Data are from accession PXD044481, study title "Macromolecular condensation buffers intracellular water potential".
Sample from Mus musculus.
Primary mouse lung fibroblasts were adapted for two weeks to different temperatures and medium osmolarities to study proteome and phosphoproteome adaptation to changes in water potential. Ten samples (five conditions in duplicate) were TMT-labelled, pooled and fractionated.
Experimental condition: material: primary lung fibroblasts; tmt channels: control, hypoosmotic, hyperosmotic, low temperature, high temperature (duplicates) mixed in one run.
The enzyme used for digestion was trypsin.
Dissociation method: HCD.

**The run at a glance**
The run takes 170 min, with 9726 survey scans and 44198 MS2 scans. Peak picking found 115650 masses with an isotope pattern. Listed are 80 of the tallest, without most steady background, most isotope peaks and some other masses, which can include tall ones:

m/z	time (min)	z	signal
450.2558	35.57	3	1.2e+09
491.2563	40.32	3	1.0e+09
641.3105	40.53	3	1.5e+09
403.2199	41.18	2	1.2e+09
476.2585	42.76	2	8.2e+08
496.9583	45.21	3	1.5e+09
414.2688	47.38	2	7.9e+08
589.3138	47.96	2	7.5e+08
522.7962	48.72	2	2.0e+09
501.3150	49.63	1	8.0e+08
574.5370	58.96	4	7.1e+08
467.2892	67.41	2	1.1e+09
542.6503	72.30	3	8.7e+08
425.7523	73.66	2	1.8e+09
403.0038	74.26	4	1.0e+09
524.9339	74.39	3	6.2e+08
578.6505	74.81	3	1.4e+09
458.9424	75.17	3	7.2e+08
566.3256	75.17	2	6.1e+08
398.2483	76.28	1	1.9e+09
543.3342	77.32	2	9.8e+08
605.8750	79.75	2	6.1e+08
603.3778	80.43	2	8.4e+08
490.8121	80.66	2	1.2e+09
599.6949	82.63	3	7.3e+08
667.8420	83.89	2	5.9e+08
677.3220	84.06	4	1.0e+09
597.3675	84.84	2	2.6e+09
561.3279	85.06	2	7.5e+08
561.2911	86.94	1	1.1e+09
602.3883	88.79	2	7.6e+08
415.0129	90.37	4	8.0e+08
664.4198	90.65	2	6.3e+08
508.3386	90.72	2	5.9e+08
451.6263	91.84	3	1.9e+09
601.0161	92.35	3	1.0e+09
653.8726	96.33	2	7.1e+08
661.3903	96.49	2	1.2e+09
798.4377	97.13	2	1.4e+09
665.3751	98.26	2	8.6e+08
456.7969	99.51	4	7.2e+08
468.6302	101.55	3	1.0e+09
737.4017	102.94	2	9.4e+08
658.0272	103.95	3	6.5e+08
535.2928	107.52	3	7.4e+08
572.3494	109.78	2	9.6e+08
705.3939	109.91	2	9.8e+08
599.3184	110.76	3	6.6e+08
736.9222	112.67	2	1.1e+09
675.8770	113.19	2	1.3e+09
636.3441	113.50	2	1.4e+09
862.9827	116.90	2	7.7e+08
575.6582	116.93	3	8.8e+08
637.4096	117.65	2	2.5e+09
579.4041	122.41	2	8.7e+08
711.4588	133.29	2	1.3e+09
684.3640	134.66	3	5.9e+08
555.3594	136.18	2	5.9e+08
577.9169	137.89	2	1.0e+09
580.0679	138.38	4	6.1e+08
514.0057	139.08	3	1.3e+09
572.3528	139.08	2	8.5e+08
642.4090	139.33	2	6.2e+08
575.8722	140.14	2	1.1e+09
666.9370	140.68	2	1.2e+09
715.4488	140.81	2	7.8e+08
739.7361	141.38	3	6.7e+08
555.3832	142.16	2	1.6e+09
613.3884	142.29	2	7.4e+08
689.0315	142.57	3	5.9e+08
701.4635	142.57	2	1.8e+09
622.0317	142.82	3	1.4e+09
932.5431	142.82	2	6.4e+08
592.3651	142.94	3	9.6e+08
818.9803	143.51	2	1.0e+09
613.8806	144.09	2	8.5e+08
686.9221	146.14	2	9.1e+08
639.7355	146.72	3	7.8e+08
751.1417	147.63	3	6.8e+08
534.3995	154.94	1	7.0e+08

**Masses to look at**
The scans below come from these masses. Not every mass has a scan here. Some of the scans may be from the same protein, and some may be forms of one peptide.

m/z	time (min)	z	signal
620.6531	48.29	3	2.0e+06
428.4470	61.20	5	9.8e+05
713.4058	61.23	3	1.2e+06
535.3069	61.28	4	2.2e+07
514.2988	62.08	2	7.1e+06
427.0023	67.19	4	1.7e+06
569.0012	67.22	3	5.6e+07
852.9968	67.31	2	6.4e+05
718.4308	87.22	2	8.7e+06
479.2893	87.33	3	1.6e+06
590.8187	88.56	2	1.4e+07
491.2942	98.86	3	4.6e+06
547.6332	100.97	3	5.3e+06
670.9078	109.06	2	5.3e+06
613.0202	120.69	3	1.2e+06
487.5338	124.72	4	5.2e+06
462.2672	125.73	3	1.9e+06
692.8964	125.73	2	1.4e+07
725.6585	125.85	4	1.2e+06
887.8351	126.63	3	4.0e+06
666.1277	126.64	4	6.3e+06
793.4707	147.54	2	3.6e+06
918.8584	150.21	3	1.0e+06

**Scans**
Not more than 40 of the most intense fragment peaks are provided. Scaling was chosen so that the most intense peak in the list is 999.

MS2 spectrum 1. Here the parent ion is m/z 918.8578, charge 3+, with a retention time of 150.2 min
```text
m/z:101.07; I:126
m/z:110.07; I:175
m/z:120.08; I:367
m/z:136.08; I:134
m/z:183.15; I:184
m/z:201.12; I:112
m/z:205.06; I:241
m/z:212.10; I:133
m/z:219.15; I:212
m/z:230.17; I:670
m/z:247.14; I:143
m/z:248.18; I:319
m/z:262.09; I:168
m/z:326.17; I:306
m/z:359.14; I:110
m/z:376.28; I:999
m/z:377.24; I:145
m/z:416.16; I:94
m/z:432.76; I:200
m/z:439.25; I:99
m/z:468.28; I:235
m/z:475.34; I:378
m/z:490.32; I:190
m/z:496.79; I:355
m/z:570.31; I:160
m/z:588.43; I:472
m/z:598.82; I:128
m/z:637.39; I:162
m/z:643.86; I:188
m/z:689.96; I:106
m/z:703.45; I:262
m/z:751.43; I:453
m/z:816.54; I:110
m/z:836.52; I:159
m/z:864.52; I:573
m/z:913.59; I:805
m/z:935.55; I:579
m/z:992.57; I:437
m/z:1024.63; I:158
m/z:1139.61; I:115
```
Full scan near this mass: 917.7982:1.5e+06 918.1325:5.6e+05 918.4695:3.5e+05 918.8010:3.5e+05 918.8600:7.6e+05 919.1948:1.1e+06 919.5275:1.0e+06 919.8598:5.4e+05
Candidate: (tmt)-FLFGGLAGM(ox)GATVFVQPLDLVK(tmt) [secure, 99%]
Protein: Mitochondrial 2-oxoglutarate/malate carrier protein (Slc25a11, Q9CR62)
Annotated peaks:
```text
m/z:101.07; I:126; assignment:imm. Q
m/z:110.07; I:175; assignment:none
m/z:120.08; I:367; assignment:imm. F
m/z:136.08; I:134; assignment:none
m/z:183.15; I:184; assignment:none
m/z:201.12; I:112; assignment:int. TV
m/z:205.06; I:241; assignment:int. GM(ox)
m/z:212.10; I:133; assignment:none
m/z:219.15; I:212; assignment:int. VF-CO
m/z:230.17; I:670; assignment:intact tag
m/z:247.14; I:143; assignment:int. VF
m/z:248.18; I:319; assignment:none
m/z:262.09; I:168; assignment:int. GM(ox)G
m/z:326.17; I:306; assignment:int. PLD
m/z:359.14; I:110; assignment:none
m/z:376.28; I:999; assignment:y(1)
m/z:377.24; I:145; assignment:b(1)
m/z:416.16; I:94; assignment:none
m/z:432.76; I:200; assignment:none
m/z:439.25; I:99; assignment:int. PLDL
m/z:468.28; I:235; assignment:none
m/z:475.34; I:378; assignment:y(2)
m/z:490.32; I:190; assignment:b(2)
m/z:496.79; I:355; assignment:none
m/z:570.31; I:160; assignment:none
m/z:588.43; I:472; assignment:y(3)
m/z:598.82; I:128; assignment:none
m/z:637.39; I:162; assignment:b(3)
m/z:643.86; I:188; assignment:none
m/z:689.96; I:106; assignment:none
m/z:703.45; I:262; assignment:y(4)
m/z:751.43; I:453; assignment:b(5)
m/z:816.54; I:110; assignment:y(5)
m/z:836.52; I:159; assignment:a(6)
m/z:864.52; I:573; assignment:b(6)
m/z:913.59; I:805; assignment:y(6)
m/z:935.55; I:579; assignment:b(7)
m/z:992.57; I:437; assignment:b(8)
m/z:1024.63; I:158; assignment:y(7)-NH3
m/z:1139.61; I:115; assignment:b(9)
```

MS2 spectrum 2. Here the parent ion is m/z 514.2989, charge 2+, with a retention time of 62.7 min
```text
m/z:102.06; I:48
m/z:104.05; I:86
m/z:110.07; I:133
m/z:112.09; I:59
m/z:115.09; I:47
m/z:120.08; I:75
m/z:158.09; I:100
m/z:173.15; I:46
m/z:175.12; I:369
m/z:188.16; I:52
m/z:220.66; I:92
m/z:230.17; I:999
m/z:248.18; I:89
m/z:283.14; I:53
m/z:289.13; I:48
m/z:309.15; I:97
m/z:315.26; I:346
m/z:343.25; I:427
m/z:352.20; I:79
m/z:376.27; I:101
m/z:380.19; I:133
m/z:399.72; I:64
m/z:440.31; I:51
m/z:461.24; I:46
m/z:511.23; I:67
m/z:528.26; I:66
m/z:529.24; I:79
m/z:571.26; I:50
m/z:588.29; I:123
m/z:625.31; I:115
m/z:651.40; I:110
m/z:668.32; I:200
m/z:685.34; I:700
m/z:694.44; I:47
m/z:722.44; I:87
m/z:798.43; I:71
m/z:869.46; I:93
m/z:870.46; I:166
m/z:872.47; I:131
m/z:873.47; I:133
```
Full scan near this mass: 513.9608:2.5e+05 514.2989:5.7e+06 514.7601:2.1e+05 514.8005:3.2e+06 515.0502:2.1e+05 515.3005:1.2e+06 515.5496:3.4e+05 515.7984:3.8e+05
Candidate: (tmt)-LPPNAMR [secure, 99%]
Protein: Enoyl-CoA delta isomerase 2 (Eci2, Q9WUR2)
Annotated peaks:
```text
m/z:102.06; I:48; assignment:none
m/z:104.05; I:86; assignment:imm. M
m/z:110.07; I:133; assignment:none
m/z:112.09; I:59; assignment:imm. R-NH3
m/z:115.09; I:47; assignment:none
m/z:120.08; I:75; assignment:none
m/z:158.09; I:100; assignment:y(1)-NH3
m/z:173.15; I:46; assignment:none
m/z:175.12; I:369; assignment:y(1)
m/z:188.16; I:52; assignment:none
m/z:220.66; I:92; assignment:none
m/z:230.17; I:999; assignment:intact tag
m/z:248.18; I:89; assignment:none
m/z:283.14; I:53; assignment:int. PNA
m/z:289.13; I:48; assignment:y(2)-NH3
m/z:309.15; I:97; assignment:int. PPN
m/z:315.26; I:346; assignment:a(1)
m/z:343.25; I:427; assignment:b(1)
m/z:352.20; I:79; assignment:none
m/z:376.27; I:101; assignment:none
m/z:380.19; I:133; assignment:int. PPNA
m/z:399.72; I:64; assignment:none
m/z:440.31; I:51; assignment:b(2)
m/z:461.24; I:46; assignment:none
m/z:511.23; I:67; assignment:int. PPNAM
m/z:528.26; I:66; assignment:none
m/z:529.24; I:79; assignment:none
m/z:571.26; I:50; assignment:y(5)-NH3
m/z:588.29; I:123; assignment:y(5)
m/z:625.31; I:115; assignment:none
m/z:651.40; I:110; assignment:b(4)
m/z:668.32; I:200; assignment:y(6)-NH3
m/z:685.34; I:700; assignment:y(6)
m/z:694.44; I:47; assignment:a(5)
m/z:722.44; I:87; assignment:b(5)
m/z:798.43; I:71; assignment:none
m/z:869.46; I:93; assignment:none
m/z:870.46; I:166; assignment:none
m/z:872.47; I:131; assignment:none
m/z:873.47; I:133; assignment:none
```

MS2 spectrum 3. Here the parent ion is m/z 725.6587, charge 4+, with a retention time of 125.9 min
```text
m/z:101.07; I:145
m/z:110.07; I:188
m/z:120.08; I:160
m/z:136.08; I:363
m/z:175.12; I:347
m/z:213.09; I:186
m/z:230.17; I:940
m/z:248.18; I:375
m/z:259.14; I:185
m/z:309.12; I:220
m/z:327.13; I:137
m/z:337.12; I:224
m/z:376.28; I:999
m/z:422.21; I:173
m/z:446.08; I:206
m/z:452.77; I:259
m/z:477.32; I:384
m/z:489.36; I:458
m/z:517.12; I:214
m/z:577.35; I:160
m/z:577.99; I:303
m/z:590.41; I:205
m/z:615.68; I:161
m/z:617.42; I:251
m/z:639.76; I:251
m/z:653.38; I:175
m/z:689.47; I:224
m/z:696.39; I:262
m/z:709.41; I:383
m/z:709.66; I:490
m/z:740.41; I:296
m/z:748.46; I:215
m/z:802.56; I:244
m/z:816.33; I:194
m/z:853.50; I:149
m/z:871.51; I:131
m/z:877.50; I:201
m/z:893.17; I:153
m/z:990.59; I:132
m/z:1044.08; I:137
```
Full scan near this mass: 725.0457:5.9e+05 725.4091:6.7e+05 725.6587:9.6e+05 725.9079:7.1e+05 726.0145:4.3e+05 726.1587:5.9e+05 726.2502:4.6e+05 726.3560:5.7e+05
Candidate: (tmt)-AMK(tmt)DEEK(tmt)M(ox)EILEMQLK(tmt) via the M+1 peak [probable, 85%]; or (tmt)-AM(ox)K(tmt)DEEK(tmt)MEILEMQLK(tmt) via the M+1 peak [outside chance, 5%]
Protein: Tropomyosin alpha-4 chain (Tpm4, Q6IRU2)
Annotated peaks for the first candidate:
```text
m/z:101.07; I:145; assignment:imm. Q
m/z:110.07; I:188; assignment:none
m/z:120.08; I:160; assignment:none
m/z:136.08; I:363; assignment:none
m/z:175.12; I:347; assignment:none
m/z:213.09; I:186; assignment:none
m/z:230.17; I:940; assignment:intact tag
m/z:248.18; I:375; assignment:none
m/z:259.14; I:185; assignment:none
m/z:309.12; I:220; assignment:none
m/z:327.13; I:137; assignment:none
m/z:337.12; I:224; assignment:none
m/z:376.28; I:999; assignment:y(1)
m/z:422.21; I:173; assignment:none
m/z:446.08; I:206; assignment:none
m/z:452.77; I:259; assignment:b(4)²⁺
m/z:477.32; I:384; assignment:none
m/z:489.36; I:458; assignment:y(2)
m/z:517.12; I:214; assignment:none
m/z:577.35; I:160; assignment:none
m/z:577.99; I:303; assignment:none
m/z:590.41; I:205; assignment:none
m/z:615.68; I:161; assignment:none
m/z:617.42; I:251; assignment:y(3)
m/z:639.76; I:251; assignment:none
m/z:653.38; I:175; assignment:none
m/z:689.47; I:224; assignment:none
m/z:696.39; I:262; assignment:none
m/z:709.41; I:383; assignment:prec-CH4SO⁴⁺
m/z:709.66; I:490; assignment:prec-CH4SO⁴⁺ 13C
m/z:740.41; I:296; assignment:none
m/z:748.46; I:215; assignment:y(4)
m/z:802.56; I:244; assignment:none
m/z:816.33; I:194; assignment:none
m/z:853.50; I:149; assignment:none
m/z:871.51; I:131; assignment:none
m/z:877.50; I:201; assignment:y(5)
m/z:893.17; I:153; assignment:none
m/z:990.59; I:132; assignment:y(6)
m/z:1044.08; I:137; assignment:none
```

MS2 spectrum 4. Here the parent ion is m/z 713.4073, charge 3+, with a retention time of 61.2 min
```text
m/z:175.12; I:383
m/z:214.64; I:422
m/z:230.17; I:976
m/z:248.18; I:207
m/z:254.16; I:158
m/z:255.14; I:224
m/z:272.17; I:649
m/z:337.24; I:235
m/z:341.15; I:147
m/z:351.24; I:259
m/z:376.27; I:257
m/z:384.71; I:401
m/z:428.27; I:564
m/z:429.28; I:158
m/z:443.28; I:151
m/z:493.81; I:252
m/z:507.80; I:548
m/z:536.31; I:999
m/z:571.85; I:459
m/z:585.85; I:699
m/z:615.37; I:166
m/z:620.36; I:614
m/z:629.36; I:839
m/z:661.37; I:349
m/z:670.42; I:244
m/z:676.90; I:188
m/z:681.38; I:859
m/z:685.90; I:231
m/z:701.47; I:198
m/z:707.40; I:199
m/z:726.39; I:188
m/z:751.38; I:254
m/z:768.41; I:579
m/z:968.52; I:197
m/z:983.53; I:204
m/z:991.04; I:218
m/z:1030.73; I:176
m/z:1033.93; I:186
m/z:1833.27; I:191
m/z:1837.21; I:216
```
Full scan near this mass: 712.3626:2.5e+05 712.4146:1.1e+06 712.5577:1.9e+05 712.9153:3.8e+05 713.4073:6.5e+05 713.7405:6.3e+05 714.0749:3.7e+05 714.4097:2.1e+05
Candidate: (tmt)-K(tmt)NPSEGVSLPAGDRPR [secure, 99%]
Protein: RNA polymerase II-associated protein 3 (Rpap3, Q9D706)
Annotated peaks:
```text
m/z:175.12; I:383; assignment:y(1)
m/z:214.64; I:422; assignment:y(3)²⁺
m/z:230.17; I:976; assignment:intact tag
m/z:248.18; I:207; assignment:none
m/z:254.16; I:158; assignment:y(2)-H2O
m/z:255.14; I:224; assignment:y(2)-NH3
m/z:272.17; I:649; assignment:y(2)
m/z:337.24; I:235; assignment:none
m/z:341.15; I:147; assignment:int. PAGD
m/z:351.24; I:259; assignment:b(2)²⁺
m/z:376.27; I:257; assignment:none
m/z:384.71; I:401; assignment:y(7)²⁺
m/z:428.27; I:564; assignment:y(3)
m/z:429.28; I:158; assignment:none
m/z:443.28; I:151; assignment:b(4)²⁺
m/z:493.81; I:252; assignment:none
m/z:507.80; I:548; assignment:b(5)²⁺
m/z:536.31; I:999; assignment:b(6)²⁺
m/z:571.85; I:459; assignment:none
m/z:585.85; I:699; assignment:b(7)²⁺
m/z:615.37; I:166; assignment:none
m/z:620.36; I:614; assignment:b(8)-H2O²⁺
m/z:629.36; I:839; assignment:b(8)²⁺
m/z:661.37; I:349; assignment:none
m/z:670.42; I:244; assignment:none
m/z:676.90; I:188; assignment:b(9)-H2O²⁺
m/z:681.38; I:859; assignment:none
m/z:685.90; I:231; assignment:b(9)²⁺
m/z:701.47; I:198; assignment:b(2)
m/z:707.40; I:199; assignment:prec-H2O³⁺
m/z:726.39; I:188; assignment:none
m/z:751.38; I:254; assignment:y(7)-NH3
m/z:768.41; I:579; assignment:y(7)
m/z:968.52; I:197; assignment:y(9)
m/z:983.53; I:204; assignment:none
m/z:991.04; I:218; assignment:none
m/z:1030.73; I:176; assignment:none
m/z:1033.93; I:186; assignment:none
m/z:1833.27; I:191; assignment:none
m/z:1837.21; I:216; assignment:none
```

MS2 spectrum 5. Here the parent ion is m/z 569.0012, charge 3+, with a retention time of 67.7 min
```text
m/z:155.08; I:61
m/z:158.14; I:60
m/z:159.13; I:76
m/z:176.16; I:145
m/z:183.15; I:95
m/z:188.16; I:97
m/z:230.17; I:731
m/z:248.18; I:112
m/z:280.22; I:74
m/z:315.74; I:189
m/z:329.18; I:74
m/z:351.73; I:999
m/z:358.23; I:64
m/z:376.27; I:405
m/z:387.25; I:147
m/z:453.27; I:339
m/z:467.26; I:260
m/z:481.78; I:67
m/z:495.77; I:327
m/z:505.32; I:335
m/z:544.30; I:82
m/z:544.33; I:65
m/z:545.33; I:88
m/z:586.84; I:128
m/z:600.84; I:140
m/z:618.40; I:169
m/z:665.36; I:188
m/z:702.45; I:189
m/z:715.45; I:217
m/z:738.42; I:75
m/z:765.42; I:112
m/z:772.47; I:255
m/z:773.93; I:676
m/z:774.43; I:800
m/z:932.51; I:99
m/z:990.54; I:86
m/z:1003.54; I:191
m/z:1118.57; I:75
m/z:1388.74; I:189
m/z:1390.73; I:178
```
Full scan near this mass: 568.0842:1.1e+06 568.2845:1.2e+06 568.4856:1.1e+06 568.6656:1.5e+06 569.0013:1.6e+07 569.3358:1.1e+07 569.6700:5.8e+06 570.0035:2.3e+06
Candidate: (tmt)-VTSAAFPSPIEK(tmt) [probable, 90%]
Annotated peaks:
```text
m/z:155.08; I:61; assignment:none
m/z:158.14; I:60; assignment:none
m/z:159.13; I:76; assignment:none
m/z:176.16; I:145; assignment:none
m/z:183.15; I:95; assignment:none
m/z:188.16; I:97; assignment:none
m/z:230.17; I:731; assignment:intact tag
m/z:248.18; I:112; assignment:none
m/z:280.22; I:74; assignment:none
m/z:315.74; I:189; assignment:none
m/z:329.18; I:74; assignment:none
m/z:351.73; I:999; assignment:none
m/z:358.23; I:64; assignment:y(4)²⁺
m/z:376.27; I:405; assignment:y(1)
m/z:387.25; I:147; assignment:none
m/z:453.27; I:339; assignment:none
m/z:467.26; I:260; assignment:none
m/z:481.78; I:67; assignment:none
m/z:495.77; I:327; assignment:none
m/z:505.32; I:335; assignment:y(2)
m/z:544.30; I:82; assignment:none
m/z:544.33; I:65; assignment:none
m/z:545.33; I:88; assignment:none
m/z:586.84; I:128; assignment:none
m/z:600.84; I:140; assignment:none
m/z:618.40; I:169; assignment:y(3)
m/z:665.36; I:188; assignment:none
m/z:702.45; I:189; assignment:none
m/z:715.45; I:217; assignment:y(4)
m/z:738.42; I:75; assignment:none
m/z:765.42; I:112; assignment:none
m/z:772.47; I:255; assignment:none
m/z:773.93; I:676; assignment:none
m/z:774.43; I:800; assignment:none
m/z:932.51; I:99; assignment:none
m/z:990.54; I:86; assignment:b(8)
m/z:1003.54; I:191; assignment:none
m/z:1118.57; I:75; assignment:none
m/z:1388.74; I:189; assignment:none
m/z:1390.73; I:178; assignment:none
```

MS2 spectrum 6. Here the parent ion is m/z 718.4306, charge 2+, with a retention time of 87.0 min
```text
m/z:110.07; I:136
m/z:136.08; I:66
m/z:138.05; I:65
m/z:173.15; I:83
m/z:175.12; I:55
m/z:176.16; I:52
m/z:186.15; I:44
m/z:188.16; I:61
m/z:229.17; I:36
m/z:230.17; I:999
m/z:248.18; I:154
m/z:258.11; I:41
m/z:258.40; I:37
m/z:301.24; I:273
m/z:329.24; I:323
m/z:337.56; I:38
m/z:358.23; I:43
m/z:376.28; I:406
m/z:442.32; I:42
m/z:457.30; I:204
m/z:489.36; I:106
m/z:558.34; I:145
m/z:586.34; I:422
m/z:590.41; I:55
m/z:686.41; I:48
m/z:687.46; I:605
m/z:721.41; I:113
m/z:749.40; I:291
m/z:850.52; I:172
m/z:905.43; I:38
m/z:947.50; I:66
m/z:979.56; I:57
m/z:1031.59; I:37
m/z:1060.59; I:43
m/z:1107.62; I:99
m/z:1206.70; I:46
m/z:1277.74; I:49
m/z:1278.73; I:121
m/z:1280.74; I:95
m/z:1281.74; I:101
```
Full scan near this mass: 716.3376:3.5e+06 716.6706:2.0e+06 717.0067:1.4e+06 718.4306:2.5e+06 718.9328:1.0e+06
Candidate: (tmt)-VQEYPTLK(tmt) [secure, 99%]
Protein: E3 ubiquitin-protein transferase MAEA (Maea, Q4VC33)
Annotated peaks:
```text
m/z:110.07; I:136; assignment:none
m/z:136.08; I:66; assignment:imm. Y
m/z:138.05; I:65; assignment:none
m/z:173.15; I:83; assignment:none
m/z:175.12; I:55; assignment:none
m/z:176.16; I:52; assignment:none
m/z:186.15; I:44; assignment:none
m/z:188.16; I:61; assignment:none
m/z:229.17; I:36; assignment:none
m/z:230.17; I:999; assignment:intact tag
m/z:248.18; I:154; assignment:none
m/z:258.11; I:41; assignment:int. QE
m/z:258.40; I:37; assignment:none
m/z:301.24; I:273; assignment:a(1)
m/z:329.24; I:323; assignment:b(1)
m/z:337.56; I:38; assignment:none
m/z:358.23; I:43; assignment:none
m/z:376.28; I:406; assignment:y(1)
m/z:442.32; I:42; assignment:none
m/z:457.30; I:204; assignment:b(2)
m/z:489.36; I:106; assignment:y(2)
m/z:558.34; I:145; assignment:a(3)
m/z:586.34; I:422; assignment:b(3)
m/z:590.41; I:55; assignment:y(3)
m/z:686.41; I:48; assignment:none
m/z:687.46; I:605; assignment:y(4)
m/z:721.41; I:113; assignment:a(4)
m/z:749.40; I:291; assignment:b(4)
m/z:850.52; I:172; assignment:y(5)
m/z:905.43; I:38; assignment:none
m/z:947.50; I:66; assignment:b(6)
m/z:979.56; I:57; assignment:y(6)
m/z:1031.59; I:37; assignment:none
m/z:1060.59; I:43; assignment:b(7)
m/z:1107.62; I:99; assignment:y(7)
m/z:1206.70; I:46; assignment:none
m/z:1277.74; I:49; assignment:none
m/z:1278.73; I:121; assignment:none
m/z:1280.74; I:95; assignment:none
m/z:1281.74; I:101; assignment:none
```

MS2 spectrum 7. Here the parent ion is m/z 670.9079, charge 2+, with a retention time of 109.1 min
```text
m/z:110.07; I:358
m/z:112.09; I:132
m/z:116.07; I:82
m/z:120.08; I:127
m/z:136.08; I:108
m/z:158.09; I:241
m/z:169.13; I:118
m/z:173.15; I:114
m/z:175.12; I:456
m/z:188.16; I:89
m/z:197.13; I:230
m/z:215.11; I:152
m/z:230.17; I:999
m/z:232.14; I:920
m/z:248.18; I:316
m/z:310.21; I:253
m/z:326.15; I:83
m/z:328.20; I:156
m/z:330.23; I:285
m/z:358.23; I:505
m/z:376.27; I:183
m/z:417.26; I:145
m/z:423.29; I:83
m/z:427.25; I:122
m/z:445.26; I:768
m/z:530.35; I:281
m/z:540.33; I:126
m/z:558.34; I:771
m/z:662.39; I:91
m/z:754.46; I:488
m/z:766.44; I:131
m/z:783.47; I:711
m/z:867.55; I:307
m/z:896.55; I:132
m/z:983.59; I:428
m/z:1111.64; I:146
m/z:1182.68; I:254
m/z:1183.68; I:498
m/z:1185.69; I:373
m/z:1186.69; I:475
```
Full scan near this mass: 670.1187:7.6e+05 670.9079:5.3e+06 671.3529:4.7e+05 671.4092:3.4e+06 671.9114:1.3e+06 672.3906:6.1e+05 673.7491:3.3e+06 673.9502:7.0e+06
Candidate: (tmt)-QSIPVLLEGR [secure, 99%]
Protein: ATP-dependent DNA helicase DDX31 (Ddx31, Q6NZQ2)
Annotated peaks:
```text
m/z:110.07; I:358; assignment:none
m/z:112.09; I:132; assignment:imm. R-NH3
m/z:116.07; I:82; assignment:none
m/z:120.08; I:127; assignment:none
m/z:136.08; I:108; assignment:none
m/z:158.09; I:241; assignment:y(1)-NH3
m/z:169.13; I:118; assignment:int. PV-CO
m/z:173.15; I:114; assignment:none
m/z:175.12; I:456; assignment:y(1)
m/z:188.16; I:89; assignment:none
m/z:197.13; I:230; assignment:int. PV
m/z:215.11; I:152; assignment:y(2)-NH3
m/z:230.17; I:999; assignment:intact tag
m/z:232.14; I:920; assignment:y(2)
m/z:248.18; I:316; assignment:none
m/z:310.21; I:253; assignment:int. IPV
m/z:326.15; I:83; assignment:none
m/z:328.20; I:156; assignment:none
m/z:330.23; I:285; assignment:a(1)
m/z:358.23; I:505; assignment:b(1)
m/z:376.27; I:183; assignment:none
m/z:417.26; I:145; assignment:a(2)
m/z:423.29; I:83; assignment:int. IPVL
m/z:427.25; I:122; assignment:b(2)-H2O
m/z:445.26; I:768; assignment:b(2)
m/z:530.35; I:281; assignment:a(3)
m/z:540.33; I:126; assignment:b(3)-H2O
m/z:558.34; I:771; assignment:b(3)
m/z:662.39; I:91; assignment:prec-NH3²⁺
m/z:754.46; I:488; assignment:b(5)
m/z:766.44; I:131; assignment:y(7)-NH3
m/z:783.47; I:711; assignment:y(7)
m/z:867.55; I:307; assignment:b(6)
m/z:896.55; I:132; assignment:y(8)
m/z:983.59; I:428; assignment:y(9)
m/z:1111.64; I:146; assignment:none
m/z:1182.68; I:254; assignment:none
m/z:1183.68; I:498; assignment:none
m/z:1185.69; I:373; assignment:none
m/z:1186.69; I:475; assignment:none
```

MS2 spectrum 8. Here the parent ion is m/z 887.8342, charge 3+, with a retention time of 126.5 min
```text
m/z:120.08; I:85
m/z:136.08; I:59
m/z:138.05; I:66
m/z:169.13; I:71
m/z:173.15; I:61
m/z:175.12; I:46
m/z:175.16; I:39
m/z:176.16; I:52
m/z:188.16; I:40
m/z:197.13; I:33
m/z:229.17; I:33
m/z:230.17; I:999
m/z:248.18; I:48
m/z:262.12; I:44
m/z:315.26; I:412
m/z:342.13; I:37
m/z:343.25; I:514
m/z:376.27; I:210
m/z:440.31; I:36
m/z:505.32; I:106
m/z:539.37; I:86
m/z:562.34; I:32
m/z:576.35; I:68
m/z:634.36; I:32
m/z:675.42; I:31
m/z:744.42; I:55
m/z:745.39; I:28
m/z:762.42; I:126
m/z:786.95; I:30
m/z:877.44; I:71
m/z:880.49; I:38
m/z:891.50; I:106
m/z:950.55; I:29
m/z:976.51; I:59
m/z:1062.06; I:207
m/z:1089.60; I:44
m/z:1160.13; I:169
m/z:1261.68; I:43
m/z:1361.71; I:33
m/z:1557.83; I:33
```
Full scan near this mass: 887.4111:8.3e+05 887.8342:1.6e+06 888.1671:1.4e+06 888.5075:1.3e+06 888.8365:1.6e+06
Candidate: (tmt)-IPVPEDK(tmt)YTALVDQEEK(tmt) [secure, 99%]
Protein: ATP synthase peripheral stalk subunit d, mitochondrial (Atp5pd, Q9DCX2)
Annotated peaks:
```text
m/z:120.08; I:85; assignment:none
m/z:136.08; I:59; assignment:imm. Y
m/z:138.05; I:66; assignment:none
m/z:169.13; I:71; assignment:int. PV-CO
m/z:173.15; I:61; assignment:none
m/z:175.12; I:46; assignment:none
m/z:175.16; I:39; assignment:none
m/z:176.16; I:52; assignment:none
m/z:188.16; I:40; assignment:none
m/z:197.13; I:33; assignment:int. PV
m/z:229.17; I:33; assignment:none
m/z:230.17; I:999; assignment:intact tag
m/z:248.18; I:48; assignment:none
m/z:262.12; I:44; assignment:none
m/z:315.26; I:412; assignment:a(1)
m/z:342.13; I:37; assignment:int. PED
m/z:343.25; I:514; assignment:b(1)
m/z:376.27; I:210; assignment:y(1)
m/z:440.31; I:36; assignment:b(2)
m/z:505.32; I:106; assignment:y(2)
m/z:539.37; I:86; assignment:b(3)
m/z:562.34; I:32; assignment:none
m/z:576.35; I:68; assignment:none
m/z:634.36; I:32; assignment:y(3)
m/z:675.42; I:31; assignment:none
m/z:744.42; I:55; assignment:none
m/z:745.39; I:28; assignment:y(4)-NH3
m/z:762.42; I:126; assignment:y(4)
m/z:786.95; I:30; assignment:b(10)²⁺
m/z:877.44; I:71; assignment:y(5)
m/z:880.49; I:38; assignment:b(6)
m/z:891.50; I:106; assignment:y(11)²⁺
m/z:950.55; I:29; assignment:b(13)²⁺
m/z:976.51; I:59; assignment:y(6)
m/z:1062.06; I:207; assignment:y(14)²⁺
m/z:1089.60; I:44; assignment:y(7)
m/z:1160.13; I:169; assignment:y(16)²⁺
m/z:1261.68; I:43; assignment:y(9)
m/z:1361.71; I:33; assignment:none
m/z:1557.83; I:33; assignment:none
```

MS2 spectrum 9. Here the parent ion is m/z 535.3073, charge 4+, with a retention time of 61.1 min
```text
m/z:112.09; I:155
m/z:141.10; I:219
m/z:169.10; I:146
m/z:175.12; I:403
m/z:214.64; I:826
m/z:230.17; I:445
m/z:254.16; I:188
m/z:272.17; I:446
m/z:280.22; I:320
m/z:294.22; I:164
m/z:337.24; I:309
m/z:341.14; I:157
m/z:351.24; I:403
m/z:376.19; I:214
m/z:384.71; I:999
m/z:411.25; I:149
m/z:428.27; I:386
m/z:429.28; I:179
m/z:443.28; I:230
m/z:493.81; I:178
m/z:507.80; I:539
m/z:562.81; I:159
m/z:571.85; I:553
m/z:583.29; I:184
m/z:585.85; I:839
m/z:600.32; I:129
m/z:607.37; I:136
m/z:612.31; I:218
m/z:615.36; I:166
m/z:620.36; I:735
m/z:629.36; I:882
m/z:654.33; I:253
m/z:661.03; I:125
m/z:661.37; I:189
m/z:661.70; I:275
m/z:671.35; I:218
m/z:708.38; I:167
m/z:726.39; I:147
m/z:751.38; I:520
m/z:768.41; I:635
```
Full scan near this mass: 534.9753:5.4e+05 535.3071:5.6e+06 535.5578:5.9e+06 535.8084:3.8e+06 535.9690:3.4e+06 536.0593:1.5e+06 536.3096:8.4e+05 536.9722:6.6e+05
Same neutral mass as scan 4, at another charge and at about the same time. The peaks in common include that scan's b(7)²⁺, b(8)²⁺, y(1), y(2), y(3), y(3)²⁺, y(7) and y(7)²⁺.
Candidate: (tmt)-K(tmt)NPSEGVSLPAGDRPR [secure, 99%]
Protein: RNA polymerase II-associated protein 3 (Rpap3, Q9D706)
Annotated peaks:
```text
m/z:112.09; I:155; assignment:imm. R-NH3
m/z:141.10; I:219; assignment:int. PA-CO
m/z:169.10; I:146; assignment:int. PA
m/z:175.12; I:403; assignment:y(1)
m/z:214.64; I:826; assignment:y(3)²⁺
m/z:230.17; I:445; assignment:intact tag
m/z:254.16; I:188; assignment:y(2)-H2O
m/z:272.17; I:446; assignment:y(2)
m/z:280.22; I:320; assignment:none
m/z:294.22; I:164; assignment:b(1)²⁺
m/z:337.24; I:309; assignment:none
m/z:341.14; I:157; assignment:int. PAGD
m/z:351.24; I:403; assignment:b(2)²⁺
m/z:376.19; I:214; assignment:y(7)-NH3²⁺
m/z:384.71; I:999; assignment:y(7)²⁺
m/z:411.25; I:149; assignment:y(3)-NH3
m/z:428.27; I:386; assignment:y(3)
m/z:429.28; I:179; assignment:none
m/z:443.28; I:230; assignment:b(4)²⁺
m/z:493.81; I:178; assignment:none
m/z:507.80; I:539; assignment:b(5)²⁺
m/z:562.81; I:159; assignment:y(11)²⁺
m/z:571.85; I:553; assignment:none
m/z:583.29; I:184; assignment:y(5)-NH3
m/z:585.85; I:839; assignment:b(7)²⁺
m/z:600.32; I:129; assignment:y(5)
m/z:607.37; I:136; assignment:none
m/z:612.31; I:218; assignment:none
m/z:615.36; I:166; assignment:none
m/z:620.36; I:735; assignment:b(8)-H2O²⁺
m/z:629.36; I:882; assignment:b(8)²⁺
m/z:654.33; I:253; assignment:y(6)-NH3
m/z:661.03; I:125; assignment:none
m/z:661.37; I:189; assignment:none
m/z:661.70; I:275; assignment:none
m/z:671.35; I:218; assignment:y(6)
m/z:708.38; I:167; assignment:none
m/z:726.39; I:147; assignment:none
m/z:751.38; I:520; assignment:y(7)-NH3
m/z:768.41; I:635; assignment:y(7)
```

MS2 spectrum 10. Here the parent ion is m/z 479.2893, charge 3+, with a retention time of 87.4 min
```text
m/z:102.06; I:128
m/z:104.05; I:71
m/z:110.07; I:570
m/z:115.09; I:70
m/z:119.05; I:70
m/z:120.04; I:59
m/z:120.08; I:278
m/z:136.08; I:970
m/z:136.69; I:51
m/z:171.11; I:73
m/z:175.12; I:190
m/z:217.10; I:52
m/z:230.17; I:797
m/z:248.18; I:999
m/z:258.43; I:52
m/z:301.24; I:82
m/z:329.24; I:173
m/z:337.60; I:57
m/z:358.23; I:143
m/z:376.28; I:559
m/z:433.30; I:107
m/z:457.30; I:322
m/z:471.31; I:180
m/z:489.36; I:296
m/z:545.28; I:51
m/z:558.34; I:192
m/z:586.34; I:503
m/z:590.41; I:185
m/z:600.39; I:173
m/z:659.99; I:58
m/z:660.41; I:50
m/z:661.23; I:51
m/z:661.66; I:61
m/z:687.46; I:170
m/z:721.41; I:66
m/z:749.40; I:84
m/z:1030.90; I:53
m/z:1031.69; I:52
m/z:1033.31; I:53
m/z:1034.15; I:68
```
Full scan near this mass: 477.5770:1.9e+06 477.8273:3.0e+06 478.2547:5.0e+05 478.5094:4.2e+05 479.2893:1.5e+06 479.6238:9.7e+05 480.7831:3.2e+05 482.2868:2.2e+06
The same neutral mass as scan 6, in a different charge state and at about the same time. Shared peaks include that scan's b(1), b(2), b(3), b(4), y(1), y(2), y(3) and y(4).
Candidate: (tmt)-VQEYPTLK(tmt) [secure, 99%]
Protein: E3 ubiquitin-protein transferase MAEA (Maea, Q4VC33)
Annotated peaks:
```text
m/z:102.06; I:128; assignment:imm. E
m/z:104.05; I:71; assignment:none
m/z:110.07; I:570; assignment:none
m/z:115.09; I:70; assignment:none
m/z:119.05; I:70; assignment:none
m/z:120.04; I:59; assignment:none
m/z:120.08; I:278; assignment:none
m/z:136.08; I:970; assignment:imm. Y
m/z:136.69; I:51; assignment:none
m/z:171.11; I:73; assignment:none
m/z:175.12; I:190; assignment:none
m/z:217.10; I:52; assignment:none
m/z:230.17; I:797; assignment:intact tag
m/z:248.18; I:999; assignment:none
m/z:258.43; I:52; assignment:none
m/z:301.24; I:82; assignment:a(1)
m/z:329.24; I:173; assignment:b(1)
m/z:337.60; I:57; assignment:none
m/z:358.23; I:143; assignment:none
m/z:376.28; I:559; assignment:y(1)
m/z:433.30; I:107; assignment:none
m/z:457.30; I:322; assignment:b(2)
m/z:471.31; I:180; assignment:none
m/z:489.36; I:296; assignment:y(2)
m/z:545.28; I:51; assignment:none
m/z:558.34; I:192; assignment:a(3)
m/z:586.34; I:503; assignment:b(3)
m/z:590.41; I:185; assignment:y(3)
m/z:600.39; I:173; assignment:none
m/z:659.99; I:58; assignment:none
m/z:660.41; I:50; assignment:none
m/z:661.23; I:51; assignment:none
m/z:661.66; I:61; assignment:none
m/z:687.46; I:170; assignment:y(4)
m/z:721.41; I:66; assignment:a(4)
m/z:749.40; I:84; assignment:b(4)
m/z:1030.90; I:53; assignment:none
m/z:1031.69; I:52; assignment:none
m/z:1033.31; I:53; assignment:none
m/z:1034.15; I:68; assignment:none
```

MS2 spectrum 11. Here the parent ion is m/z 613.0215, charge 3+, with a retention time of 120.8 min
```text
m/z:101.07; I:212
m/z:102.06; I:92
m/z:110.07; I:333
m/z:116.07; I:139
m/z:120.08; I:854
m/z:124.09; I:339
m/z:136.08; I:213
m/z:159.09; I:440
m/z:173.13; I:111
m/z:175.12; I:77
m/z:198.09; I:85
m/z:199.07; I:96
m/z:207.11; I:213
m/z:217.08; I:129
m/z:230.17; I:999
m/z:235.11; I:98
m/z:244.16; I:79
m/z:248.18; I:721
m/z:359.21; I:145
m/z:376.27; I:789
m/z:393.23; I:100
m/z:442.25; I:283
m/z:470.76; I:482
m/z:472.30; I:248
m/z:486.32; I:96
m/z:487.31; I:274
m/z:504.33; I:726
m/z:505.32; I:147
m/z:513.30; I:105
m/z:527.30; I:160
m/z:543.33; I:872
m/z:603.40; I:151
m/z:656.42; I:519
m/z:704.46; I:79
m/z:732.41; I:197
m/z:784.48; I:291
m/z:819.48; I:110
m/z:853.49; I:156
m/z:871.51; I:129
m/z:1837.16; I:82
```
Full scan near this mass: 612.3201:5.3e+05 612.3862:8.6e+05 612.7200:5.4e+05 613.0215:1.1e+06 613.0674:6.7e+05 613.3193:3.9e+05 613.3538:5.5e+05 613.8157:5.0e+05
Candidate: (tmt)-ELALQSFDTVQK(tmt) [secure, 99%]
Protein: ATP-dependent DNA helicase DDX31 (Ddx31, Q6NZQ2)
Annotated peaks:
```text
m/z:101.07; I:212; assignment:imm. Q
m/z:102.06; I:92; assignment:imm. E
m/z:110.07; I:333; assignment:none
m/z:116.07; I:139; assignment:none
m/z:120.08; I:854; assignment:imm. F
m/z:124.09; I:339; assignment:none
m/z:136.08; I:213; assignment:none
m/z:159.09; I:440; assignment:none
m/z:173.13; I:111; assignment:none
m/z:175.12; I:77; assignment:none
m/z:198.09; I:85; assignment:none
m/z:199.07; I:96; assignment:int. DT-H2O
m/z:207.11; I:213; assignment:int. SF-CO
m/z:217.08; I:129; assignment:int. DT
m/z:230.17; I:999; assignment:intact tag
m/z:235.11; I:98; assignment:int. SF
m/z:244.16; I:79; assignment:y(2)-NH3²⁺
m/z:248.18; I:721; assignment:none
m/z:359.21; I:145; assignment:b(1)
m/z:376.27; I:789; assignment:y(1)
m/z:393.23; I:100; assignment:none
m/z:442.25; I:283; assignment:none
m/z:470.76; I:482; assignment:none
m/z:472.30; I:248; assignment:b(2)
m/z:486.32; I:96; assignment:y(2)-H2O
m/z:487.31; I:274; assignment:y(2)-NH3
m/z:504.33; I:726; assignment:y(2)
m/z:505.32; I:147; assignment:none
m/z:513.30; I:105; assignment:none
m/z:527.30; I:160; assignment:none
m/z:543.33; I:872; assignment:b(3)
m/z:603.40; I:151; assignment:y(3)
m/z:656.42; I:519; assignment:b(4)
m/z:704.46; I:79; assignment:none
m/z:732.41; I:197; assignment:none
m/z:784.48; I:291; assignment:b(5)
m/z:819.48; I:110; assignment:y(5)
m/z:853.49; I:156; assignment:b(6)-H2O
m/z:871.51; I:129; assignment:b(6)
m/z:1837.16; I:82; assignment:none
```

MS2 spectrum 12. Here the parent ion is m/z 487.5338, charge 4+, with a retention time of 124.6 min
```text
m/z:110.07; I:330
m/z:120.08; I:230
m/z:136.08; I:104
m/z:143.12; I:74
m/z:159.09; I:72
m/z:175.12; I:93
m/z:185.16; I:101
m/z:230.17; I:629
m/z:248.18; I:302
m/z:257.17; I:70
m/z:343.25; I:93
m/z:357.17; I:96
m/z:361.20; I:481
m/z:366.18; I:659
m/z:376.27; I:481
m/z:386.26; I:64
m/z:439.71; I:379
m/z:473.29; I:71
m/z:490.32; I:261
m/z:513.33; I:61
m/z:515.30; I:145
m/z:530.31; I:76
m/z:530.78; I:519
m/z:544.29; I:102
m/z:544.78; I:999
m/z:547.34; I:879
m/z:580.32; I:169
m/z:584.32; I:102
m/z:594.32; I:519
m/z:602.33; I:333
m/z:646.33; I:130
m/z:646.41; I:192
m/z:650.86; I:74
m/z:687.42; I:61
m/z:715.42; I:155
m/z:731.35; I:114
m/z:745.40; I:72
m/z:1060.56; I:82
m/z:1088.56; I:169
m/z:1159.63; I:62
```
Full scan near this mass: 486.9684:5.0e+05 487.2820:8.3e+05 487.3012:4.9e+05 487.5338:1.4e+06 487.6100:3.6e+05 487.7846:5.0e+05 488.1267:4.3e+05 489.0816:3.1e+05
Candidate: (tmt)-DRDDFPIVLVGNK(tmt) via the M+1 peak [secure, 99%]
Protein: Ras-related protein R-Ras (Rras, P10833)
Annotated peaks:
```text
m/z:110.07; I:330; assignment:none
m/z:120.08; I:230; assignment:imm. F
m/z:136.08; I:104; assignment:none
m/z:143.12; I:74; assignment:none
m/z:159.09; I:72; assignment:none
m/z:175.12; I:93; assignment:none
m/z:185.16; I:101; assignment:none
m/z:230.17; I:629; assignment:intact tag
m/z:248.18; I:302; assignment:none
m/z:257.17; I:70; assignment:none
m/z:343.25; I:93; assignment:none
m/z:357.17; I:96; assignment:b(4)-H2O²⁺
m/z:361.20; I:481; assignment:none
m/z:366.18; I:659; assignment:b(4)²⁺
m/z:376.27; I:481; assignment:y(1)
m/z:386.26; I:64; assignment:none
m/z:439.71; I:379; assignment:b(5)²⁺
m/z:473.29; I:71; assignment:y(2)-NH3
m/z:490.32; I:261; assignment:y(2)
m/z:513.33; I:61; assignment:none
m/z:515.30; I:145; assignment:none
m/z:530.31; I:76; assignment:y(3)-NH3
m/z:530.78; I:519; assignment:none
m/z:544.29; I:102; assignment:none
m/z:544.78; I:999; assignment:b(7)²⁺
m/z:547.34; I:879; assignment:y(3)
m/z:580.32; I:169; assignment:none
m/z:584.32; I:102; assignment:none
m/z:594.32; I:519; assignment:b(8)²⁺
m/z:602.33; I:333; assignment:none
m/z:646.33; I:130; assignment:none
m/z:646.41; I:192; assignment:y(4)
m/z:650.86; I:74; assignment:b(9)²⁺
m/z:687.42; I:61; assignment:none
m/z:715.42; I:155; assignment:none
m/z:731.35; I:114; assignment:b(4)
m/z:745.40; I:72; assignment:none
m/z:1060.56; I:82; assignment:a(7)
m/z:1088.56; I:169; assignment:b(7)
m/z:1159.63; I:62; assignment:none
```

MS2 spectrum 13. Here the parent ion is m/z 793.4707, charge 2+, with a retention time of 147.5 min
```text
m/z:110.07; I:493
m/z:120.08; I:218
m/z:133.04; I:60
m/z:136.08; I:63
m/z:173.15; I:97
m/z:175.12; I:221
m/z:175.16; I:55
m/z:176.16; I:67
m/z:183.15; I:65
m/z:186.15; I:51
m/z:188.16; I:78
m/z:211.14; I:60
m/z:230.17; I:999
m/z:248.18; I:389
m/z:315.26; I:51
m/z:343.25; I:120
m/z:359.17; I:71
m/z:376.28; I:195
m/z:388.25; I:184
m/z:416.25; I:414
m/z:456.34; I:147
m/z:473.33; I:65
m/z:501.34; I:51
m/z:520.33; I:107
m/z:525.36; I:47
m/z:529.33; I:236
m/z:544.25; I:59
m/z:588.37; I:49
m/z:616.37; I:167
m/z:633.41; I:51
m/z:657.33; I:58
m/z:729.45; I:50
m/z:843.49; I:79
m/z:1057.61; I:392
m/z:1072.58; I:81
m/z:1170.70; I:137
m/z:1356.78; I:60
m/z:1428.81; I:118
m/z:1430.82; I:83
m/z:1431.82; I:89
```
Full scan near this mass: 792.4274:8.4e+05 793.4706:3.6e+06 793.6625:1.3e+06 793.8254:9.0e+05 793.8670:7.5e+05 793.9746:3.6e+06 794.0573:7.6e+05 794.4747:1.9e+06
Candidate: (tmt)-WLPFNANILLR [probable, 90%]
Protein: Antigen peptide transporter 2 (Tap2, P36371)
Annotated peaks:
```text
m/z:110.07; I:493; assignment:none
m/z:120.08; I:218; assignment:imm. F
m/z:133.04; I:60; assignment:none
m/z:136.08; I:63; assignment:none
m/z:173.15; I:97; assignment:none
m/z:175.12; I:221; assignment:y(1)
m/z:175.16; I:55; assignment:none
m/z:176.16; I:67; assignment:none
m/z:183.15; I:65; assignment:none
m/z:186.15; I:51; assignment:none
m/z:188.16; I:78; assignment:none
m/z:211.14; I:60; assignment:none
m/z:230.17; I:999; assignment:intact tag
m/z:248.18; I:389; assignment:none
m/z:315.26; I:51; assignment:none
m/z:343.25; I:120; assignment:none
m/z:359.17; I:71; assignment:int. PFN
m/z:376.28; I:195; assignment:none
m/z:388.25; I:184; assignment:a(1)
m/z:416.25; I:414; assignment:b(1)
m/z:456.34; I:147; assignment:none
m/z:473.33; I:65; assignment:none
m/z:501.34; I:51; assignment:a(2)
m/z:520.33; I:107; assignment:none
m/z:525.36; I:47; assignment:none
m/z:529.33; I:236; assignment:b(2)
m/z:544.25; I:59; assignment:int. PFNAN
m/z:588.37; I:49; assignment:none
m/z:616.37; I:167; assignment:none
m/z:633.41; I:51; assignment:none
m/z:657.33; I:58; assignment:int. PFNANI
m/z:729.45; I:50; assignment:none
m/z:843.49; I:79; assignment:none
m/z:1057.61; I:392; assignment:y(9)
m/z:1072.58; I:81; assignment:b(7)
m/z:1170.70; I:137; assignment:y(10)
m/z:1356.78; I:60; assignment:none
m/z:1428.81; I:118; assignment:none
m/z:1430.82; I:83; assignment:none
m/z:1431.82; I:89; assignment:none
```

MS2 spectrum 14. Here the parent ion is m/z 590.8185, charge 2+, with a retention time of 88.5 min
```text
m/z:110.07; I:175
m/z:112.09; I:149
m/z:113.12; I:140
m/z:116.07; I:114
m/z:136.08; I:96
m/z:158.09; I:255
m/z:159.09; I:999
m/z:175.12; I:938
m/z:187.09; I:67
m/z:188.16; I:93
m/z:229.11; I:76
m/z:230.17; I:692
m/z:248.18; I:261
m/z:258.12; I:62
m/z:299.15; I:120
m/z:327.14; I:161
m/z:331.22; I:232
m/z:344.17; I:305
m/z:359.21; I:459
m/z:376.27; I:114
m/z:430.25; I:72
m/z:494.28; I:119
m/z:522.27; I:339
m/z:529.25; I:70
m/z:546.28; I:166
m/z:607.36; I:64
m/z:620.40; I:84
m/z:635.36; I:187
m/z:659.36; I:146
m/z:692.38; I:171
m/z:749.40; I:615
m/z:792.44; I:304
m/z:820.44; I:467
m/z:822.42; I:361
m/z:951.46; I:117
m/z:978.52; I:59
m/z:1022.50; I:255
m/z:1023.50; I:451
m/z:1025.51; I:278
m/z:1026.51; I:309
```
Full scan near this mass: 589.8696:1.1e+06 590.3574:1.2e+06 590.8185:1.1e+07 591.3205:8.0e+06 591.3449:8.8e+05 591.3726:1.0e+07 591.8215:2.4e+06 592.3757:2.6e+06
Candidate: (tmt)-EYLGGAWR [secure, 99%]
Protein: Choline/ethanolamine kinase (Chkb, O55229)
Annotated peaks:
```text
m/z:110.07; I:175; assignment:none
m/z:112.09; I:149; assignment:imm. R-NH3
m/z:113.12; I:140; assignment:none
m/z:116.07; I:114; assignment:none
m/z:136.08; I:96; assignment:imm. Y
m/z:158.09; I:255; assignment:y(1)-NH3
m/z:159.09; I:999; assignment:imm. W
m/z:175.12; I:938; assignment:y(1)
m/z:187.09; I:67; assignment:none
m/z:188.16; I:93; assignment:none
m/z:229.11; I:76; assignment:none
m/z:230.17; I:692; assignment:intact tag
m/z:248.18; I:261; assignment:none
m/z:258.12; I:62; assignment:int. AW
m/z:299.15; I:120; assignment:none
m/z:327.14; I:161; assignment:none
m/z:331.22; I:232; assignment:a(1)
m/z:344.17; I:305; assignment:y(2)-NH3
m/z:359.21; I:459; assignment:b(1)
m/z:376.27; I:114; assignment:none
m/z:430.25; I:72; assignment:none
m/z:494.28; I:119; assignment:a(2)
m/z:522.27; I:339; assignment:b(2)
m/z:529.25; I:70; assignment:y(5)-NH3
m/z:546.28; I:166; assignment:y(5)
m/z:607.36; I:64; assignment:a(3)
m/z:620.40; I:84; assignment:none
m/z:635.36; I:187; assignment:b(3)
m/z:659.36; I:146; assignment:y(6)
m/z:692.38; I:171; assignment:b(4)
m/z:749.40; I:615; assignment:b(5)
m/z:792.44; I:304; assignment:a(6)
m/z:820.44; I:467; assignment:b(6)
m/z:822.42; I:361; assignment:y(7)
m/z:951.46; I:117; assignment:none
m/z:978.52; I:59; assignment:none
m/z:1022.50; I:255; assignment:none
m/z:1023.50; I:451; assignment:none
m/z:1025.51; I:278; assignment:none
m/z:1026.51; I:309; assignment:none
```

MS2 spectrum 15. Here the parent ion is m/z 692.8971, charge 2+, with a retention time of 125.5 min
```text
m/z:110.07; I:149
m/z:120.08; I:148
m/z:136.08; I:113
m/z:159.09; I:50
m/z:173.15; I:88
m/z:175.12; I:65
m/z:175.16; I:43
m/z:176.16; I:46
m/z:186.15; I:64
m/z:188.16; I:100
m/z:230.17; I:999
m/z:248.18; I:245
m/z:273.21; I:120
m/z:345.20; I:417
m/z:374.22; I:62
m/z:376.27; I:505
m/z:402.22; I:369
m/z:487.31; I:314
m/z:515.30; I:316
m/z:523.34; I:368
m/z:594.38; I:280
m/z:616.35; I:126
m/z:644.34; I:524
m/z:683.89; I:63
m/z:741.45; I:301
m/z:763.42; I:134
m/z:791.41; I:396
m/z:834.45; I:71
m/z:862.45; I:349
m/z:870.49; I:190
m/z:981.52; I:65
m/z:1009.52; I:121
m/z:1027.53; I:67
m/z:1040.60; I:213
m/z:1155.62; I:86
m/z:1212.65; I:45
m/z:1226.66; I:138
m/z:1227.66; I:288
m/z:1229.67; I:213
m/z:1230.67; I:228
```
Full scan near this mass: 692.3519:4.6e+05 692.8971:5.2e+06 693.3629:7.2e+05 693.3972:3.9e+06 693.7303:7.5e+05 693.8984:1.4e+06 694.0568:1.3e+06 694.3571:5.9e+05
Candidate: (tmt)-DGIEFAFK(tmt) [secure, 99%]
Protein: Cohesin subunit SA-1 (Stag1, Q9D3E6) (or a close relative)
Annotated peaks:
```text
m/z:110.07; I:149; assignment:none
m/z:120.08; I:148; assignment:imm. F
m/z:136.08; I:113; assignment:none
m/z:159.09; I:50; assignment:none
m/z:173.15; I:88; assignment:none
m/z:175.12; I:65; assignment:none
m/z:175.16; I:43; assignment:none
m/z:176.16; I:46; assignment:none
m/z:186.15; I:64; assignment:none
m/z:188.16; I:100; assignment:none
m/z:230.17; I:999; assignment:intact tag
m/z:248.18; I:245; assignment:none
m/z:273.21; I:120; assignment:none
m/z:345.20; I:417; assignment:b(1)
m/z:374.22; I:62; assignment:a(2)
m/z:376.27; I:505; assignment:y(1)
m/z:402.22; I:369; assignment:b(2)
m/z:487.31; I:314; assignment:a(3)
m/z:515.30; I:316; assignment:b(3)
m/z:523.34; I:368; assignment:y(2)
m/z:594.38; I:280; assignment:y(3)
m/z:616.35; I:126; assignment:a(4)
m/z:644.34; I:524; assignment:b(4)
m/z:683.89; I:63; assignment:prec-H2O²⁺
m/z:741.45; I:301; assignment:y(4)
m/z:763.42; I:134; assignment:a(5)
m/z:791.41; I:396; assignment:b(5)
m/z:834.45; I:71; assignment:a(6)
m/z:862.45; I:349; assignment:b(6)
m/z:870.49; I:190; assignment:y(5)
m/z:981.52; I:65; assignment:a(7)
m/z:1009.52; I:121; assignment:b(7)
m/z:1027.53; I:67; assignment:none
m/z:1040.60; I:213; assignment:y(7)
m/z:1155.62; I:86; assignment:none
m/z:1212.65; I:45; assignment:none
m/z:1226.66; I:138; assignment:none
m/z:1227.66; I:288; assignment:none
m/z:1229.67; I:213; assignment:none
m/z:1230.67; I:228; assignment:none
```

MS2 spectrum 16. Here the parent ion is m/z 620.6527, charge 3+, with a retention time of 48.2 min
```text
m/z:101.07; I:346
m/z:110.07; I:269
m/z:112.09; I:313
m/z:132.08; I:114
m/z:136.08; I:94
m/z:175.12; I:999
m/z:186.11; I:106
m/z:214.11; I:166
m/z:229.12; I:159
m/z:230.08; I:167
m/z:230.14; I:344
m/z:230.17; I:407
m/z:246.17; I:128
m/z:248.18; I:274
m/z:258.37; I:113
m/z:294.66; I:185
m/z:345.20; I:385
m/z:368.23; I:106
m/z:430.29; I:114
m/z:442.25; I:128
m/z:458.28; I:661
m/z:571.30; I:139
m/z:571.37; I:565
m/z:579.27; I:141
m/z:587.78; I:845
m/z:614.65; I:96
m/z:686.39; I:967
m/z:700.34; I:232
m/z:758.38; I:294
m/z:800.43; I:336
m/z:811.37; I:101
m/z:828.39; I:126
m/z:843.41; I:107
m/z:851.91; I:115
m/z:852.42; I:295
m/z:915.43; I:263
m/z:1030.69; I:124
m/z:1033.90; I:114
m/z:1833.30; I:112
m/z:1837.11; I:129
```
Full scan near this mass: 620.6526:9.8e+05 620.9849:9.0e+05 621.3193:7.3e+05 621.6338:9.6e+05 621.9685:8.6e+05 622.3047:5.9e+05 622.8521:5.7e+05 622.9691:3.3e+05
Candidate: (tmt)-DLLDNQSQEEQRR [secure, 99%]
Protein: Eukaryotic translation initiation factor 4 gamma 3 (Eif4g3, Q80XI3)
Annotated peaks:
```text
m/z:101.07; I:346; assignment:imm. Q
m/z:110.07; I:269; assignment:none
m/z:112.09; I:313; assignment:imm. R-NH3
m/z:132.08; I:114; assignment:none
m/z:136.08; I:94; assignment:none
m/z:175.12; I:999; assignment:y(1)
m/z:186.11; I:106; assignment:none
m/z:214.11; I:166; assignment:none
m/z:229.12; I:159; assignment:int. LD
m/z:230.08; I:167; assignment:int. DN
m/z:230.14; I:344; assignment:y(3)²⁺
m/z:230.17; I:407; assignment:intact tag
m/z:246.17; I:128; assignment:none
m/z:248.18; I:274; assignment:none
m/z:258.37; I:113; assignment:none
m/z:294.66; I:185; assignment:y(4)²⁺
m/z:345.20; I:385; assignment:b(1)
m/z:368.23; I:106; assignment:none
m/z:430.29; I:114; assignment:a(2)
m/z:442.25; I:128; assignment:y(3)-NH3
m/z:458.28; I:661; assignment:b(2)
m/z:571.30; I:139; assignment:y(4)-NH3
m/z:571.37; I:565; assignment:b(3)
m/z:579.27; I:141; assignment:y(9)-NH3²⁺
m/z:587.78; I:845; assignment:y(9)²⁺
m/z:614.65; I:96; assignment:prec-H2O³⁺
m/z:686.39; I:967; assignment:b(4)
m/z:700.34; I:232; assignment:y(5)-NH3
m/z:758.38; I:294; assignment:y(12)²⁺
m/z:800.43; I:336; assignment:b(5)
m/z:811.37; I:101; assignment:none
m/z:828.39; I:126; assignment:y(6)-NH3
m/z:843.41; I:107; assignment:none
m/z:851.91; I:115; assignment:none
m/z:852.42; I:295; assignment:none
m/z:915.43; I:263; assignment:y(7)-NH3
m/z:1030.69; I:124; assignment:none
m/z:1033.90; I:114; assignment:none
m/z:1833.30; I:112; assignment:none
m/z:1837.11; I:129; assignment:none
```

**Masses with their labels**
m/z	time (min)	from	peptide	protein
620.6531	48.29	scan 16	(tmt)-DLLDNQSQEEQRR	Eif4g3
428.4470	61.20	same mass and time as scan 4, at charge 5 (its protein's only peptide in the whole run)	(tmt)-K(tmt)NPSEGVSLPAGDRPR	Rpap3 (rests on one peptide)
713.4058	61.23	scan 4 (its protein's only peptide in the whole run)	(tmt)-K(tmt)NPSEGVSLPAGDRPR	Rpap3 (rests on one peptide)
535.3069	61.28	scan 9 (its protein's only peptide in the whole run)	(tmt)-K(tmt)NPSEGVSLPAGDRPR	Rpap3 (rests on one peptide)
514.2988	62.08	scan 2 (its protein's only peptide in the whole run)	(tmt)-LPPNAMR	Eci2 (rests on one peptide)
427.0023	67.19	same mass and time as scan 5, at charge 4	(tmt)-VTSAAFPSPIEK(tmt)	-
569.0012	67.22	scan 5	(tmt)-VTSAAFPSPIEK(tmt)	-
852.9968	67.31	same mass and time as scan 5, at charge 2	(tmt)-VTSAAFPSPIEK(tmt)	-
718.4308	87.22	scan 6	(tmt)-VQEYPTLK(tmt)	Maea
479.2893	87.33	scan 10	(tmt)-VQEYPTLK(tmt)	Maea
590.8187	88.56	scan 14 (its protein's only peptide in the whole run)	(tmt)-EYLGGAWR	Chkb (rests on one peptide)
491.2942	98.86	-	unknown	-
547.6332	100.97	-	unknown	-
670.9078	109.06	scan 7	(tmt)-QSIPVLLEGR	Ddx31
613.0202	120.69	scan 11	(tmt)-ELALQSFDTVQK(tmt)	Ddx31
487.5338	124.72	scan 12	(tmt)-DRDDFPIVLVGNK(tmt) via the M+1 peak	Rras
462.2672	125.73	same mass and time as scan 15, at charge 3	(tmt)-DGIEFAFK(tmt)	Stag1 (or a close relative)
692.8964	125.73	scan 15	(tmt)-DGIEFAFK(tmt)	Stag1 (or a close relative)
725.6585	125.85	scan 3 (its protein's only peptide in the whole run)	(tmt)-AMK(tmt)DEEK(tmt)M(ox)EILEMQLK(tmt) via the M+1 peak (site uncertain)	Tpm4 (rests on one peptide)
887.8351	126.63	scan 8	(tmt)-IPVPEDK(tmt)YTALVDQEEK(tmt)	Atp5pd
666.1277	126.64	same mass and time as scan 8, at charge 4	(tmt)-IPVPEDK(tmt)YTALVDQEEK(tmt)	Atp5pd
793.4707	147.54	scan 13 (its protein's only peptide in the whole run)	(tmt)-WLPFNANILLR	Tap2 (rests on one peptide)
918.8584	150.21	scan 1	(tmt)-FLFGGLAGM(ox)GATVFVQPLDLVK(tmt)	Slc25a11

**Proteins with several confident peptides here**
- Scans 7 and 11: 2 peptides of ATP-dependent DNA helicase DDX31 (Ddx31, Q6NZQ2). These scans cover residues 133-142 and 189-200 of its 687 residues.